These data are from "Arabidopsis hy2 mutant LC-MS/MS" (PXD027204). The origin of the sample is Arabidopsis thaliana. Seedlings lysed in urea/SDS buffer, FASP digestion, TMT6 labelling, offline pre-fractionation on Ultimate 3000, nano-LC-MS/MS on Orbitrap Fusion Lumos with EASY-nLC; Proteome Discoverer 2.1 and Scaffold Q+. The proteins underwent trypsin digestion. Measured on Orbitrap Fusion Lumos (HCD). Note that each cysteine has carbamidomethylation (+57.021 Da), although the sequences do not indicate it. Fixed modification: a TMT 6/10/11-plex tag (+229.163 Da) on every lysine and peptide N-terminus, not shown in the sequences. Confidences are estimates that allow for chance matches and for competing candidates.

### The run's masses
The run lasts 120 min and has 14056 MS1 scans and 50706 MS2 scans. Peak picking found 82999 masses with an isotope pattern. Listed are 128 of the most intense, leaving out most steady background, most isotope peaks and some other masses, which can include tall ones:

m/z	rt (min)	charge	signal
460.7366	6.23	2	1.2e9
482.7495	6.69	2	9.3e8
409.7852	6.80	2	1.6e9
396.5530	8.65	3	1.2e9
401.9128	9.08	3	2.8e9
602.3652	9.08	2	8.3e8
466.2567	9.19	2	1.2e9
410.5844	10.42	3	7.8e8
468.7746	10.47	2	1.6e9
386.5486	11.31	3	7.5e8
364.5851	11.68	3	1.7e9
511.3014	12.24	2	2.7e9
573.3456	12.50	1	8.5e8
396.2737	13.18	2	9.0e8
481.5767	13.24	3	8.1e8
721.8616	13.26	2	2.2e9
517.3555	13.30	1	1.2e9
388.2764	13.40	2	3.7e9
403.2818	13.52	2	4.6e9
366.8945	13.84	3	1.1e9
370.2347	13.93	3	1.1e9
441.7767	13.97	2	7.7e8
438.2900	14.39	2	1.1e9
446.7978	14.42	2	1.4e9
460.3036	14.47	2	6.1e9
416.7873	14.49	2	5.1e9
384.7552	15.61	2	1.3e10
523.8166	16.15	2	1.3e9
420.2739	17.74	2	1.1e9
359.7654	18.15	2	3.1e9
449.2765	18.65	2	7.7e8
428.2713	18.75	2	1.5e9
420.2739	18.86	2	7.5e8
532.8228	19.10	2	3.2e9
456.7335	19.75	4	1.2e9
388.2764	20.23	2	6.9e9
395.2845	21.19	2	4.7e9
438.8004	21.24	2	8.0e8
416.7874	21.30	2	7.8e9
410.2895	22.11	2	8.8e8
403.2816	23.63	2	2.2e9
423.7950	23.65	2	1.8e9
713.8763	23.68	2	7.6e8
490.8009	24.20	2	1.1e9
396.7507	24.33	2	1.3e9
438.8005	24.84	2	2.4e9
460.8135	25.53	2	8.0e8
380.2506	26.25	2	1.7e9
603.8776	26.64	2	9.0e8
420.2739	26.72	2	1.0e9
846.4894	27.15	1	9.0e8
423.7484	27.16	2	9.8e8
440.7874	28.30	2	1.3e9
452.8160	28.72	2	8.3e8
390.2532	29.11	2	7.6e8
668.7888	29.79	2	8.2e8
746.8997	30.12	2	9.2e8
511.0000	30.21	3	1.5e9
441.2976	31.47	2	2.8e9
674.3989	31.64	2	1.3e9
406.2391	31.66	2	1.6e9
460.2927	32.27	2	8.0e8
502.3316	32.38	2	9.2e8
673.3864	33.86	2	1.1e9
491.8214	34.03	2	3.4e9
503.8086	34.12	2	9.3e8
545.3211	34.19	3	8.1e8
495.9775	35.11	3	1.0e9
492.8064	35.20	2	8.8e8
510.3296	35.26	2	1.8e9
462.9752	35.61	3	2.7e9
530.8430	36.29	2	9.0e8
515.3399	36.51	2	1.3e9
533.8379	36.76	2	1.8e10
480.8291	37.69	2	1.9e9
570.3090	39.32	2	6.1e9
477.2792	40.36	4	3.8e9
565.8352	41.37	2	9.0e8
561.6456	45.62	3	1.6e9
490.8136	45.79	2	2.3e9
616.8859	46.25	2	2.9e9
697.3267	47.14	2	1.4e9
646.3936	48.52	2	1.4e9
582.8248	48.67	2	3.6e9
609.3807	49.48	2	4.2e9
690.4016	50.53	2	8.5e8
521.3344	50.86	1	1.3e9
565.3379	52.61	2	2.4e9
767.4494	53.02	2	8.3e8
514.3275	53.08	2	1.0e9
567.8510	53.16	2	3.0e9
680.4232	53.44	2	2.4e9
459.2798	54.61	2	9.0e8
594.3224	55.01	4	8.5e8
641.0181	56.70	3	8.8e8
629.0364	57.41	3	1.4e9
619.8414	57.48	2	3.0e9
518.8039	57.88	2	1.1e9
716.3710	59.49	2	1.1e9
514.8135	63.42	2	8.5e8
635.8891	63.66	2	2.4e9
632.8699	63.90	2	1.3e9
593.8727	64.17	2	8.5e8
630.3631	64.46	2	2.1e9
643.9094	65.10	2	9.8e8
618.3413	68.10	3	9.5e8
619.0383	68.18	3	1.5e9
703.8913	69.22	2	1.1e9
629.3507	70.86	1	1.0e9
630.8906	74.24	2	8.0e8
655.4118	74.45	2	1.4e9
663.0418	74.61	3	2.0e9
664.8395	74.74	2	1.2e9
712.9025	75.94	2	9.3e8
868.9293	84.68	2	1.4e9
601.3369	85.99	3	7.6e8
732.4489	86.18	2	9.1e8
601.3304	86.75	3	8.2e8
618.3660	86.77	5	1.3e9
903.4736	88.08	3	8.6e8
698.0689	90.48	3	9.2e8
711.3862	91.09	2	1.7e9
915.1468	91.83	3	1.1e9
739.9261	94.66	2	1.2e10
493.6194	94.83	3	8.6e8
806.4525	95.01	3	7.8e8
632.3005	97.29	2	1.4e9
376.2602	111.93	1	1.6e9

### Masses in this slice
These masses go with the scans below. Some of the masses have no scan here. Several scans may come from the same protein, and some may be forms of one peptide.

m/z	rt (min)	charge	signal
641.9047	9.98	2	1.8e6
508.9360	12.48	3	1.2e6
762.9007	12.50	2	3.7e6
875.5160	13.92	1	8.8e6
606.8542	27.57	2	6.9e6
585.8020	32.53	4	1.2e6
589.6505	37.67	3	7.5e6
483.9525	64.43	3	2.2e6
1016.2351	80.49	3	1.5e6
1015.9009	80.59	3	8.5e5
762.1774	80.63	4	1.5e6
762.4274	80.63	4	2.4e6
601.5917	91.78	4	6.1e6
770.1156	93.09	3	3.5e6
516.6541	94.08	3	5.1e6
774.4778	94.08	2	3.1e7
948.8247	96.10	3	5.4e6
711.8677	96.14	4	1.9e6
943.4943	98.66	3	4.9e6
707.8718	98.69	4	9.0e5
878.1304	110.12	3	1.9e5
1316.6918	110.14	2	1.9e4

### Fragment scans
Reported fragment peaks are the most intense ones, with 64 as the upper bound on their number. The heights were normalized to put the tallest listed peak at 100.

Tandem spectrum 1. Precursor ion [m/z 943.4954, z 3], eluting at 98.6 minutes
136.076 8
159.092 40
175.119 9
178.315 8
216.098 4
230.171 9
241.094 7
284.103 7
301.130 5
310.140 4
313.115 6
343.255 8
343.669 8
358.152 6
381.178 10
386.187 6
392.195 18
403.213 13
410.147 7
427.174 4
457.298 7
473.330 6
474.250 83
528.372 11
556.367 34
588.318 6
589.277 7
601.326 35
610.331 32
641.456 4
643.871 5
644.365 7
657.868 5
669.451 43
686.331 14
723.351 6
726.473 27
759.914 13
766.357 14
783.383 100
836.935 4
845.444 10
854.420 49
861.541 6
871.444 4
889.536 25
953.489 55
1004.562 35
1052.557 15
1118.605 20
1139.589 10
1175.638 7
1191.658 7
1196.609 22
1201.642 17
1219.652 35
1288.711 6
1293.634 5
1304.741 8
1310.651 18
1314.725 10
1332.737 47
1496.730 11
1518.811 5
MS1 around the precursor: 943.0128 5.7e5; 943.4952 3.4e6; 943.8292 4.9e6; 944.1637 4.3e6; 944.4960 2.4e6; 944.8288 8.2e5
Best hit: IGGVIGYDNTLWNGSVVAPPDAPMR
Reliability: confident
Protein: Caffeoyl-CoA O-methyltransferase 1 (CCOAOMT1, O49499)
Fragment assignments:
783.38: y7
474.25: y4
953.49: y9
854.42: y8
1332.74: b11
669.45: b5
159.09: W immonium
1004.56: b8
1219.65: b10
556.37: b4
726.47: b6
889.54: b7
1196.61: y12
1118.61: b9
392.20: y7²⁺
1310.65: y13
1201.64: b10-H2O
1052.56: y10
766.36: y7-NH3
686.33: y6
403.21: y3
1496.73: y14
528.37: a4
1139.59: y11
1314.73: b11-H2O
381.18: int APPD
175.12: y1
230.17: cleaved tag
136.08: Y immonium
1304.74: a11
343.67: y6²⁺
343.26: b1
589.28: y5
457.30: b3
1191.66: a10
861.54: a7
386.19: y3-NH3
358.15: int WNG
301.13: int WN
1293.63: y13-NH3
1518.81: b12
216.10: int NT
641.46: a5
310.14: int PPD

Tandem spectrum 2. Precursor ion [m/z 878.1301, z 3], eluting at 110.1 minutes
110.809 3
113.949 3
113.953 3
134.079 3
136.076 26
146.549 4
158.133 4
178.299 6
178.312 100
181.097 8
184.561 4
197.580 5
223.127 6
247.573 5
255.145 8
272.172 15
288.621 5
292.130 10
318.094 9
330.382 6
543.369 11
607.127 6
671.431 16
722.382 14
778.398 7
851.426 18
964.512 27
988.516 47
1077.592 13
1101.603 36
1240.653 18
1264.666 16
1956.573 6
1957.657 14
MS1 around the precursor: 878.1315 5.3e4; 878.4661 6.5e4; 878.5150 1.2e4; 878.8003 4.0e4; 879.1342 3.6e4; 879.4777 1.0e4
Best hit: SLLQSDDLYQYILETSVYPR
Reliability: confident
Protein: Caffeoyl-CoA O-methyltransferase 1 (CCOAOMT1, O49499)
Fragment assignments:
988.52: b7
1101.60: b8
964.51: y8
136.08: Y immonium
851.43: y7
1240.65: y10
1264.67: b9
671.43: b4
272.17: y2
722.38: y6
1077.59: y9
543.37: b3
292.13: int YQ
318.09: int SDD
255.15: y2-NH3

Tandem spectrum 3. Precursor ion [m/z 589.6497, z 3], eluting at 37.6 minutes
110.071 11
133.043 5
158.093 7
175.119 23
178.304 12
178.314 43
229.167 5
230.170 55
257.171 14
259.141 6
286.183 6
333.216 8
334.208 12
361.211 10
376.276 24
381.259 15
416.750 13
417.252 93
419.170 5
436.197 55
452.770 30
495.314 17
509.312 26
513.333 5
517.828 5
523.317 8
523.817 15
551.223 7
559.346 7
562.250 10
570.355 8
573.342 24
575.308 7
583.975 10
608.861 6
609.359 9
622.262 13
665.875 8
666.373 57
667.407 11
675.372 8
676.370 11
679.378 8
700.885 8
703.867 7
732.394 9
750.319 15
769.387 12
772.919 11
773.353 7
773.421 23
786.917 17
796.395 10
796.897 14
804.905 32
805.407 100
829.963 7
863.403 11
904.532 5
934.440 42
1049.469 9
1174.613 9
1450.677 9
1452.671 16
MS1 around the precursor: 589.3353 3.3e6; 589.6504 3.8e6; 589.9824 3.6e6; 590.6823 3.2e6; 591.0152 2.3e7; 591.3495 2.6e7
Best hit: MKDALQADCTR
Reliability: confident
Protein: hypothetical protein (AN1_LOCUS7394, A0A654ERL1)
Fragment assignments:
417.25: b3²⁺
666.37: b8²⁺
436.20: y3
230.17: cleaved tag
934.44: y8
452.77: b4²⁺
509.31: b5²⁺
573.34: b6²⁺
175.12: y1
750.32: y6
622.26: y5
863.40: y7
583.98: prec-NH3³⁺
361.21: b1
609.36: b7²⁺ 13C
1049.47: y9
333.22: a1
703.87: y10²⁺
158.09: y1-NH3
551.22: y4
608.86: b7²⁺
259.14: y2-NH3
904.53: b4
419.17: y3-NH3
133.04: C(cam) immonium

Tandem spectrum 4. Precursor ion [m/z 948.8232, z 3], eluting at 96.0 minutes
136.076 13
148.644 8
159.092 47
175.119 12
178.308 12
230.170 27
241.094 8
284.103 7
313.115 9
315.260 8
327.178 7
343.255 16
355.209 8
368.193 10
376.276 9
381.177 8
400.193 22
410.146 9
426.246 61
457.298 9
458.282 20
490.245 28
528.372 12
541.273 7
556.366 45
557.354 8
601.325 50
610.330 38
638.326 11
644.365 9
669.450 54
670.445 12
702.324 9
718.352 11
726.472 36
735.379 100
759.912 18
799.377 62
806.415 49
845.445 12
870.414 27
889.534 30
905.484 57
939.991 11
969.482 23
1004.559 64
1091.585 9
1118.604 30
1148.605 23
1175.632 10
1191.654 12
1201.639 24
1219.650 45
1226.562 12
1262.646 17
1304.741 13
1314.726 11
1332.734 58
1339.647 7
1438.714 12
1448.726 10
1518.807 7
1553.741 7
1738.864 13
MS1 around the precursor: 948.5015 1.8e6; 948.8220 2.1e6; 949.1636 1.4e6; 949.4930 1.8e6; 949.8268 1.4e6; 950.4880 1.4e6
Relative to scan 1, this peptide measures about 15.98 Da heavier. The peaks in common include that scan's b6, b7, b8, b9, b10, b11, b12 and y1. Moved by the same mass, divided by the ion's charge: scan 1's y4 to 490.25, y6 to 702.32, y7 to 799.38, y7²⁺ to 400.19, y8 to 870.41.
Best hit: IGGVIGYDNTLWNGSVVAPPDAPM[Oxidation]R
Reliability: confident
Protein: Caffeoyl-CoA O-methyltransferase 1 (CCOAOMT1, O49499)
Fragment assignments:
735.38: y7-CH4SO
1004.56: b8
799.38: y7
426.25: y4-CH4SO
1332.73: b11
905.48: y9-CH4SO
669.45: b5
806.42: y8-CH4SO
159.09: W immonium
556.37: b4
1219.65: b10
726.47: b6
889.53: b7
1118.60: b9
490.25: y4
230.17: cleaved tag
870.41: y8
1201.64: b10-H2O
1148.61: y12-CH4SO
969.48: y9
400.19: y7²⁺
1262.65: y13-CH4SO
343.26: b1
1304.74: a11
136.08: Y immonium
175.12: y1
528.37: a4
1191.65: a10
1314.73: b11-H2O
638.33: y6-CH4SO
368.19: y7-CH4SO²⁺
1448.73: y14-CH4SO
1091.59: y11-CH4SO
702.32: y6
457.30: b3
355.21: y3-CH4SO
315.26: a1
381.18: int APPD
1518.81: b12
541.27: y5-CH4SO

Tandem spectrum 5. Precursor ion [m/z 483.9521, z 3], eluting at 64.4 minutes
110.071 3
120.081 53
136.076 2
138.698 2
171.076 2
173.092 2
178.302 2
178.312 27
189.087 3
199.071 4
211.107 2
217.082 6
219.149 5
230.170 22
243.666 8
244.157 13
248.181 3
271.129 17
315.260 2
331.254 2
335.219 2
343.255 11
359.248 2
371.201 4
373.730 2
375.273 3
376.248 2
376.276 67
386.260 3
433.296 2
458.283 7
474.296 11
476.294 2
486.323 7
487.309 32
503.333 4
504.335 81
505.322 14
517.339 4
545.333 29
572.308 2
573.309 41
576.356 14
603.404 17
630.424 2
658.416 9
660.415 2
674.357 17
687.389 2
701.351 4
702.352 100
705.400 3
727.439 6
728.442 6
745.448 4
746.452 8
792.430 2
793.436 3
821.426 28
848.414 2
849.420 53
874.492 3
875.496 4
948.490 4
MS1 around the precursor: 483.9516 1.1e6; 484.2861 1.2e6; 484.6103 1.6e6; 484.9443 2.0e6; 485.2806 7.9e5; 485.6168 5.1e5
Best hit: IMAISEAEK
Reliability: confident
Protein: hypothetical protein (AN1_LOCUS7394, A0A654ERL1)
Fragment assignments:
376.28: y1
487.31: y2-H2O
545.33: b3
230.17: cleaved tag
505.32: y2
576.36: y3
244.16: y2-H2O²⁺
343.26: b1
474.30: b2
658.42: b4
727.44: b5-H2O
517.34: a3
745.45: b5
705.40: y4
874.49: b6
315.26: a1
630.42: a4
792.43: y5
359.25: y1-NH3
687.39: y4-H2O

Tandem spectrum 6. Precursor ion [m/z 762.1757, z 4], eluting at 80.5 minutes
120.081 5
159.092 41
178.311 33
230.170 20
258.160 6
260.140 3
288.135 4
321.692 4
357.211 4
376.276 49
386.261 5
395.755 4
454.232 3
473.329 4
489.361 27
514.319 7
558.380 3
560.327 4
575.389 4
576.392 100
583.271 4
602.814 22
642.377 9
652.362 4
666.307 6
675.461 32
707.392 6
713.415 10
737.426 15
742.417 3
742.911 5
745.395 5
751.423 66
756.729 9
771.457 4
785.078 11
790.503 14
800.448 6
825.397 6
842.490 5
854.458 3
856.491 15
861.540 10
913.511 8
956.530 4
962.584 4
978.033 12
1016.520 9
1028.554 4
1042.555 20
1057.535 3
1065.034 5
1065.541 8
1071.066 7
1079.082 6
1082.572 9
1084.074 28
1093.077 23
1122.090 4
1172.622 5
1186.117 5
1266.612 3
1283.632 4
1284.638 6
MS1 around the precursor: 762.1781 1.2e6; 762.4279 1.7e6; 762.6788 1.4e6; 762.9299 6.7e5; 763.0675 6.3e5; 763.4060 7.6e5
Best hit: GVQQASTDQKPINEETWVSLK
Reliability: confident
Protein: SIN-like family protein (At5g49530, Q9FGZ3)
Fragment assignments:
576.39: y3
751.42: b10²⁺
376.28: y1
159.09: W immonium
675.46: y4
1084.07: b16-H2O²⁺
489.36: y2
1093.08: b16²⁺
230.17: cleaved tag
1042.56: b15²⁺
856.49: b12²⁺
978.03: b14²⁺
861.54: y5
713.42: b5
1016.52: b8
642.38: b4
913.51: b13²⁺
514.32: b3
800.45: b6
386.26: b2
742.91: b10-NH3²⁺
1186.12: b17²⁺
962.58: y6
583.27: int PINEE
288.14: int TW
742.42: b10-H2O²⁺
260.14: int TW-CO
454.23: int PINE
558.38: y3-H2O

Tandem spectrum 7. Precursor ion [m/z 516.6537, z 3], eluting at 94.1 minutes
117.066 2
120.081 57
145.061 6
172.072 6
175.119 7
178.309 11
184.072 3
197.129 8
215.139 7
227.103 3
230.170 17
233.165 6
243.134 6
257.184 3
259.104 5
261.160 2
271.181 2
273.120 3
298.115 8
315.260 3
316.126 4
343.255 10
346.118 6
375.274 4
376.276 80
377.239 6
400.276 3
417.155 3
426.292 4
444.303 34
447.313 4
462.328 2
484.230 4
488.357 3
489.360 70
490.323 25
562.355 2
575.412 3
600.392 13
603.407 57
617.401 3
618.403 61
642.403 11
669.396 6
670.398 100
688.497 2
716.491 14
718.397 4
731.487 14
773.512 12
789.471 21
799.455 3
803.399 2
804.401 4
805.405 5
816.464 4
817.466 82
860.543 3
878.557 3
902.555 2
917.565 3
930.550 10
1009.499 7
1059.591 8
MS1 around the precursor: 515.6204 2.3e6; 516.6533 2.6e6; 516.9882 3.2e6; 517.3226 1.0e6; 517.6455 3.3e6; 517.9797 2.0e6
Best hit: LTPEFLELK
Reliability: confident
Protein: hypothetical protein (AN1_LOCUS7394, A0A654ERL1)
Fragment assignments:
670.40: b4
817.47: b5
376.28: y1
489.36: y2
618.40: y3
120.08: F immonium
444.30: b2
789.47: a5
230.17: cleaved tag
731.49: y4
600.39: y3-H2O
642.40: a4
343.26: b1
930.55: b6
1059.59: b7
215.14: int LE-CO
243.13: int LE
233.17: int FL-CO
426.29: b2-H2O
227.10: int PE
315.26: a1
860.54: y5-H2O
799.46: b5-H2O
878.56: y5
261.16: int FL
902.56: a6

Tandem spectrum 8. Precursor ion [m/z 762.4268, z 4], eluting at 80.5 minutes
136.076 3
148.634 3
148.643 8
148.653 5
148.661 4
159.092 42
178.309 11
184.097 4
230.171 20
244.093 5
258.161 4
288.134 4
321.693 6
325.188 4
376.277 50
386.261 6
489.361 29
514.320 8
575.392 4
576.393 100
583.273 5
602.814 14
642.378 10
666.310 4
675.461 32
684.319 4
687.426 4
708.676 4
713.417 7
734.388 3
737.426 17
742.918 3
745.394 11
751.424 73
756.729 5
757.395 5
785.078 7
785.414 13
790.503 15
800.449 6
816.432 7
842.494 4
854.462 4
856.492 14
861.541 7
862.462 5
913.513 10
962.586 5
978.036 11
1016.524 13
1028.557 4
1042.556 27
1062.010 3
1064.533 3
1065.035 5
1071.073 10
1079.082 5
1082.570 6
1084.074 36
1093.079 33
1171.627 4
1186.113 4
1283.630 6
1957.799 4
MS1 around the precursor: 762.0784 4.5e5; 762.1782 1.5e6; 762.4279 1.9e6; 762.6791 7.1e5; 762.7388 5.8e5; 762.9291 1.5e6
Best hit: GVQQASTDQKPINEETWVSLK via the M+1 peak
Reliability: confident
Protein: SIN-like family protein (At5g49530, Q9FGZ3)
Fragment assignments:
576.39: y3
751.42: b10²⁺
376.28: y1
159.09: W immonium
1084.07: b16-H2O²⁺
1093.08: b16²⁺
675.46: y4
489.36: y2
1042.56: b15²⁺
230.17: cleaved tag
856.49: b12²⁺
1016.52: b8
978.04: b14²⁺
642.38: b4
913.51: b13²⁺
514.32: b3
713.42: b5
861.54: y5
800.45: b6
386.26: b2
583.27: int PINEE
962.59: y6
244.09: int DQ
288.13: int TW
1186.11: b17²⁺
325.19: int PIN
684.32: int PINEET

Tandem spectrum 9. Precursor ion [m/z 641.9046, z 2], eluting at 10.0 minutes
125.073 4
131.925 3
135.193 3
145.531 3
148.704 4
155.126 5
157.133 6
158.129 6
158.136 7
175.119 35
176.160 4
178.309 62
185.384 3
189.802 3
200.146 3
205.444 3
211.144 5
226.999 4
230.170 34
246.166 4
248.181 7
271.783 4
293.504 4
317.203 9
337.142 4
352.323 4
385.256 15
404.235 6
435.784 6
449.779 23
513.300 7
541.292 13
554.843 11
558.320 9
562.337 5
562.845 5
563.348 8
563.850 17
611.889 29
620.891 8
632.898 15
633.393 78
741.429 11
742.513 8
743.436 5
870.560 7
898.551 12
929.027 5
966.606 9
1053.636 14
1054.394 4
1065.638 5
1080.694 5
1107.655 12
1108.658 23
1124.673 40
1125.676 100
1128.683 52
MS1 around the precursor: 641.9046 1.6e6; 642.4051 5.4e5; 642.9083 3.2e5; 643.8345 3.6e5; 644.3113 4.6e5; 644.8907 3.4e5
Best hit: none found

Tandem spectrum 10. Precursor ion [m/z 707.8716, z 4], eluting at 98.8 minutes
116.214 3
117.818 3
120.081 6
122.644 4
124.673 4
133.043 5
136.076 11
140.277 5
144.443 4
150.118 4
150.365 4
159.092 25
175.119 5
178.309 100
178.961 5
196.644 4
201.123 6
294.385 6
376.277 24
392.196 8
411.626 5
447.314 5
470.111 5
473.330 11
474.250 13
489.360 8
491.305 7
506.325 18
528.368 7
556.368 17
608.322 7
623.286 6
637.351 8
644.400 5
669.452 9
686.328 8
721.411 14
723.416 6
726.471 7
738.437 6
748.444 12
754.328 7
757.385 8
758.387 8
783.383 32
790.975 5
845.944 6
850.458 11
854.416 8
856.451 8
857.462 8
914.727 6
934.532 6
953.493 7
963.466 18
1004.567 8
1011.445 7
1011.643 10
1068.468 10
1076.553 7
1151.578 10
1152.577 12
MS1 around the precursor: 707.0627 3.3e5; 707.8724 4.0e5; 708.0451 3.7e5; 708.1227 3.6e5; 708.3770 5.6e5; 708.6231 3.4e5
The same neutral mass as scan 1, in a different charge state and at about the same time. The peaks in common include scan 1's b8, y1, y4, y6, y7, y7²⁺, y8 and y9.
Best hit: IGGVIGYDNTLWNGSVVAPPDAPMR
Reliability: probable
Protein: Caffeoyl-CoA O-methyltransferase 1 (CCOAOMT1, O49499)
Fragment assignments:
783.38: y7
159.09: W immonium
556.37: b4
474.25: y4
136.08: Y immonium
669.45: b5
686.33: y6
392.20: y7²⁺
854.42: y8
1004.57: b8
726.47: b6
528.37: a4
953.49: y9
175.12: y1

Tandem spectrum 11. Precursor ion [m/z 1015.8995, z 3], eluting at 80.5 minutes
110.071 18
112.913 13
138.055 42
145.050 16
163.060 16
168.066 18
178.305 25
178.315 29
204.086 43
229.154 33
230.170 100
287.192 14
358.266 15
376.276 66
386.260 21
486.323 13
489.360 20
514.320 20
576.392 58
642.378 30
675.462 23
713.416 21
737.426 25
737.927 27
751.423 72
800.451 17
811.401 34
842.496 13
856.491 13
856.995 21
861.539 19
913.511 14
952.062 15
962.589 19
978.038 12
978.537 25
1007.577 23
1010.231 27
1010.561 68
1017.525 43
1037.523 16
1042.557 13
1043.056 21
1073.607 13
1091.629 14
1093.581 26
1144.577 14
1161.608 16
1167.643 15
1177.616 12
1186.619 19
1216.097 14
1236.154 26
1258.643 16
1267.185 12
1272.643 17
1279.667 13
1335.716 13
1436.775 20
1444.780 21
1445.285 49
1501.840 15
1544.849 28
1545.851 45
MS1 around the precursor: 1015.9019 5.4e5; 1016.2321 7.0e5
The same neutral mass as scan 6, at another charge and at about the same time. Shared peaks include scan 6's b14²⁺, b15²⁺, y1, y2, y3, y4, y5 and y6.
Best hit: GVQQASTDQKPINEETWVSLK
Reliability: confident
Protein: SIN-like family protein (At5g49530, Q9FGZ3)
Fragment assignments:
230.17: cleaved tag
751.42: b10²⁺
1010.56: prec-NH3³⁺ 13C
376.28: y1
576.39: y3
1545.85: y11 13C
642.38: b4
1544.85: y11
1010.23: prec-NH3³⁺
978.54: b14²⁺ 13C
675.46: y4
1043.06: b15²⁺ 13C
713.42: b5
386.26: b2
857.00: b12²⁺ 13C
514.32: b3
489.36: y2
962.59: y6
861.54: y5
800.45: b6
358.27: a2
1501.84: b10
1144.58: b9
913.51: b13²⁺
1091.63: y7
287.19: b1
1335.72: b20²⁺
1042.56: b15²⁺
856.49: b12²⁺
486.32: a3
978.04: b14²⁺
1177.62: b17-NH3²⁺

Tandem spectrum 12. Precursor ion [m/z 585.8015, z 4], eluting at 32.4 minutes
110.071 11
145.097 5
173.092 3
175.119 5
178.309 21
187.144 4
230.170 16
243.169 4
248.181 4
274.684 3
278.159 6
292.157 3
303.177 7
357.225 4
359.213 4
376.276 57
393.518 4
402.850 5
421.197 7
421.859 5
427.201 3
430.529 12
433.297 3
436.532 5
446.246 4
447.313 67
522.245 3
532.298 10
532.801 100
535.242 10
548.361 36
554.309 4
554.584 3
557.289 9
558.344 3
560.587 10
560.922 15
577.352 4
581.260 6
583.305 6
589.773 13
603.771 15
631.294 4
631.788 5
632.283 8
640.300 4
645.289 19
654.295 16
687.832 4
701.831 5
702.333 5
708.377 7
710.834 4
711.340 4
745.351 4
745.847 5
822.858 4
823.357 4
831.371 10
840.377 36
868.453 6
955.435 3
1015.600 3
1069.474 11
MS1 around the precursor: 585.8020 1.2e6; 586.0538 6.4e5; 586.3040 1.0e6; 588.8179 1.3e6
Best hit: ESHEENNHTISGDLTAK
Reliability: confident
Protein: Protein METABOLIC NETWORK MODULATOR 1 (MNM1, Q8L7T9)
Fragment assignments:
447.31: y2
376.28: y1
840.38: b13²⁺
548.36: y3
645.29: b9-H2O²⁺
230.17: cleaved tag
654.30: b9²⁺
603.77: b8²⁺
560.92: b13³⁺ 13C
110.07: H immonium
1069.47: b7
831.37: b13-H2O²⁺
535.24: b7²⁺
560.59: b13³⁺
421.20: b5²⁺
583.31: b3
145.10: int TA-CO
436.53: b9³⁺
702.33: b10-H2O²⁺ 13C
402.85: b8³⁺
701.83: b10-H2O²⁺
745.85: b11-NH3²⁺
711.34: b10²⁺ 13C
710.83: b10²⁺
446.25: b2
359.21: b1
745.35: b11-H2O²⁺
522.25: b12³⁺
292.16: b3²⁺
274.68: y3²⁺
955.44: b6
1015.60: y8-H2O
173.09: int TA

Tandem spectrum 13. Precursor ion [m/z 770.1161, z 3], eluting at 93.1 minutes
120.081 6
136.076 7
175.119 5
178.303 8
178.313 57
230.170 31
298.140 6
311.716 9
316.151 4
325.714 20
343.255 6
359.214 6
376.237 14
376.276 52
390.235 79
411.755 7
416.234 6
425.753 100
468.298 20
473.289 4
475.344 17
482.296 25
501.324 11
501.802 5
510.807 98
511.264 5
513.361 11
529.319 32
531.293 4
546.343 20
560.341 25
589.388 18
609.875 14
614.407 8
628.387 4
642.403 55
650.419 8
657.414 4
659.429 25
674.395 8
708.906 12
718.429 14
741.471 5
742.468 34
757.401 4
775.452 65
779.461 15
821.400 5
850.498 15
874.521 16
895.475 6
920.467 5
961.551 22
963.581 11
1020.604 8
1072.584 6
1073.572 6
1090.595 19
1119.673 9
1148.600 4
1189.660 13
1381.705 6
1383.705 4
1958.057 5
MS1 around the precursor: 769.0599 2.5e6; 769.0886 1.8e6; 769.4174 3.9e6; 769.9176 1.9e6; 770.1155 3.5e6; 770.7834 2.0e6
Best hit: ILGHEAIGVVESVGENVK
Reliability: confident
Protein: Alcohol dehydrogenase-like 7 (At5g42250, Q9FH04)
Fragment assignments:
425.75: b6²⁺
510.81: b8²⁺
390.24: b5²⁺
775.45: y5
376.28: y1
230.17: cleaved tag
482.30: b7²⁺
560.34: b9²⁺
961.55: y7
325.71: b4²⁺
1090.60: y8
589.39: y3
475.34: y2
874.52: y6
779.46: b5
850.50: b6
609.88: b10²⁺
718.43: y4
1189.66: y9
708.91: b12-H2O²⁺
963.58: b7
513.36: b3
1119.67: b9
674.40: b11²⁺
1020.60: b8
650.42: b4
1073.57: y8-NH3
1072.58: y8-H2O
298.14: int VES-H2O
343.26: b1
501.80: b8-H2O²⁺
473.29: b7-H2O²⁺
316.15: int VES

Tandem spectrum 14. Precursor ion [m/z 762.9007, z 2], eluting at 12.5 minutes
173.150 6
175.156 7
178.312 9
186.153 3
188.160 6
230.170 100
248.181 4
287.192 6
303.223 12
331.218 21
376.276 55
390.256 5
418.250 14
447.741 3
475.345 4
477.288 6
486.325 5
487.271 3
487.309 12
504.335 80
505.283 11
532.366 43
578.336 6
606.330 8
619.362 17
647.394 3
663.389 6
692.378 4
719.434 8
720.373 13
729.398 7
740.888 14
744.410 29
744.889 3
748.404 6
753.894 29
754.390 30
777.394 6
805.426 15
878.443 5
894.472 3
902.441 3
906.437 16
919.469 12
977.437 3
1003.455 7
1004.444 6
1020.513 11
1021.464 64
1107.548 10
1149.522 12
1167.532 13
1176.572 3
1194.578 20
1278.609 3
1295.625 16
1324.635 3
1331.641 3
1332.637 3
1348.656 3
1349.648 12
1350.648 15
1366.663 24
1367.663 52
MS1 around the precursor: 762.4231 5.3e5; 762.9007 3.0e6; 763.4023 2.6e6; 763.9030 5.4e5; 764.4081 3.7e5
Best hit: TSSTNGEDQK
Reliability: confident
Protein: Caffeoyl-CoA O-methyltransferase 1 (CCOAOMT1, O49499)
Fragment assignments:
230.17: cleaved tag
504.34: y2
1021.46: b8
376.28: y1
754.39: prec-NH3²⁺
753.89: prec-H2O²⁺
331.22: b1
1194.58: y9
619.36: y3
906.44: b7
805.43: y5
418.25: b2
720.37: b5
303.22: a1
1149.52: b9
919.47: y6
487.31: y2-NH3
1020.51: y7
505.28: b3
1107.55: y8
606.33: b4
1003.46: b8-H2O
477.29: a3
578.34: a4
748.40: y4
1004.44: b8-NH3
777.39: b6
390.26: a2
878.44: a7
486.33: y2-H2O
692.38: a5
902.44: y6-NH3
1176.57: y9-H2O
487.27: b3-H2O

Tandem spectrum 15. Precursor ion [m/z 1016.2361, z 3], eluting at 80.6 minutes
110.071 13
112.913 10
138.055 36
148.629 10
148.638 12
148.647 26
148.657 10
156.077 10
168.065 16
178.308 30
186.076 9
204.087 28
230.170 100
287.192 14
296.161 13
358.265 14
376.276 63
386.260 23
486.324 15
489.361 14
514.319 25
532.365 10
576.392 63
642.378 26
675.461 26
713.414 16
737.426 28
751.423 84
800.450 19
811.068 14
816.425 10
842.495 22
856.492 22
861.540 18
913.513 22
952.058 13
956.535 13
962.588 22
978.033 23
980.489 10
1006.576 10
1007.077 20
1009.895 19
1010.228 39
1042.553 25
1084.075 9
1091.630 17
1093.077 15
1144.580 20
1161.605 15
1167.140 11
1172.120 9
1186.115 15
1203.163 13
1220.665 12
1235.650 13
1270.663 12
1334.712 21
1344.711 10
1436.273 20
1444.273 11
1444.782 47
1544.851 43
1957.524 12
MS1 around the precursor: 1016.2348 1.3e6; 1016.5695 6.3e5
Best hit: GVQQASTDQKPINEETWVSLK via the M+1 peak
Reliability: confident
Protein: SIN-like family protein (At5g49530, Q9FGZ3)
Fragment assignments:
230.17: cleaved tag
751.42: b10²⁺
376.28: y1
576.39: y3
1544.85: y11
1010.23: prec-NH3³⁺
675.46: y4
642.38: b4
514.32: b3
1042.55: b15²⁺
386.26: b2
978.03: b14²⁺
962.59: y6
856.49: b12²⁺
913.51: b13²⁺
1334.71: y9
1007.08: y13-NH3²⁺
1144.58: b9
800.45: b6
1009.90: prec-H2O³⁺
861.54: y5
1091.63: y7
713.41: b5
486.32: a3
1093.08: b16²⁺
1186.12: b17²⁺
489.36: y2
358.27: a2
287.19: b1
1235.65: b18²⁺
1220.67: y8
1270.66: b19-NH3²⁺
1167.14: y16²⁺
1006.58: y13-H2O²⁺
1084.08: b16-H2O²⁺

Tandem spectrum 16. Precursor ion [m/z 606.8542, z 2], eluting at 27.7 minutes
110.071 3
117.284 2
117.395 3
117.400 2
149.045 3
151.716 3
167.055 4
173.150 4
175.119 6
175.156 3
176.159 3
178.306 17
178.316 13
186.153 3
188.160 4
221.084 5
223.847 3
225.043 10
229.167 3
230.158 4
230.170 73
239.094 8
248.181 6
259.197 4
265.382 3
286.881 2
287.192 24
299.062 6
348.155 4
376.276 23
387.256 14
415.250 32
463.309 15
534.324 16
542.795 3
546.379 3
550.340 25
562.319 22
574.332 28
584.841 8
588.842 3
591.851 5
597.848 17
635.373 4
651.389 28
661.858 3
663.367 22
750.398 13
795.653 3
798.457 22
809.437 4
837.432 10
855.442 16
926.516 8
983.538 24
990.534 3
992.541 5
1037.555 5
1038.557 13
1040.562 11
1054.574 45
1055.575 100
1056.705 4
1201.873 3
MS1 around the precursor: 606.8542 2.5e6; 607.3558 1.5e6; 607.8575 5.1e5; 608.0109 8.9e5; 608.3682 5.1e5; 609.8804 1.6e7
Best hit: GQFTSSK
Reliability: confident
Protein: GATA transcription factor 25 (GATA25, Q9LRH6)
Fragment assignments:
230.17: cleaved tag
415.25: b2
651.39: y4
550.34: y3
287.19: b1
376.28: y1
798.46: y5
663.37: b4
562.32: b3
597.85: prec-H2O²⁺
534.32: a3
463.31: y2
387.26: a2
750.40: b5
837.43: b6
926.52: y6
259.20: a1
809.44: a6
635.37: a4

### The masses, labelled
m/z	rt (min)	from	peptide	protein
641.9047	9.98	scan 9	no label	-
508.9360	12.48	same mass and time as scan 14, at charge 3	TSSTNGEDQK	CCOAOMT1
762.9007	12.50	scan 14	TSSTNGEDQK	CCOAOMT1
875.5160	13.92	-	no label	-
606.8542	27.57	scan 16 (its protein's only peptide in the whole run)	GQFTSSK	GATA25 (rests on one peptide)
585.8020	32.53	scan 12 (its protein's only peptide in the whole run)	ESHEENNHTISGDLTAK	MNM1 (rests on one peptide)
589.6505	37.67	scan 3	MKDALQADCTR	hypothetical protein (A0A654ERL1)
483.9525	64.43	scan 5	IMAISEAEK	hypothetical protein (A0A654ERL1)
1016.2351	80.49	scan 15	GVQQASTDQKPINEETWVSLK via the M+1 peak	SIN-like family protein (Q9FGZ3)
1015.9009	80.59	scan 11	GVQQASTDQKPINEETWVSLK	SIN-like family protein (Q9FGZ3)
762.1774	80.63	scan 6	GVQQASTDQKPINEETWVSLK	SIN-like family protein (Q9FGZ3)
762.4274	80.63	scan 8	GVQQASTDQKPINEETWVSLK via the M+1 peak	SIN-like family protein (Q9FGZ3)
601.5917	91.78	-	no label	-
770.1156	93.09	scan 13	ILGHEAIGVVESVGENVK	At5g42250
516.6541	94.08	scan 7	LTPEFLELK	hypothetical protein (A0A654ERL1)
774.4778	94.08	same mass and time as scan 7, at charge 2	LTPEFLELK	hypothetical protein (A0A654ERL1)
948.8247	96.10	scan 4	IGGVIGYDNTLWNGSVVAPPDAPM[Oxidation]R	CCOAOMT1
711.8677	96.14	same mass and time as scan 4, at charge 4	IGGVIGYDNTLWNGSVVAPPDAPM[Oxidation]R	CCOAOMT1
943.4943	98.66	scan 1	IGGVIGYDNTLWNGSVVAPPDAPMR	CCOAOMT1
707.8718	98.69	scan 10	IGGVIGYDNTLWNGSVVAPPDAPMR	CCOAOMT1
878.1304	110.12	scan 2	SLLQSDDLYQYILETSVYPR	CCOAOMT1
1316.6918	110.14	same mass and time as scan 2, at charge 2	SLLQSDDLYQYILETSVYPR	CCOAOMT1

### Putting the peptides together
- Scans 1, 2, 4, 10 and 14: 3 peptides of Caffeoyl-CoA O-methyltransferase 1 (CCOAOMT1, O49499). These scans cover residues 11-20, 34-53 and 194-218 of its 259 residues.
- Scans 3, 5 and 7: 3 peptides of hypothetical protein (AN1_LOCUS7394, A0A654ERL1). These scans cover residues 172-182, 236-244 and 300-308 of its 356 residues.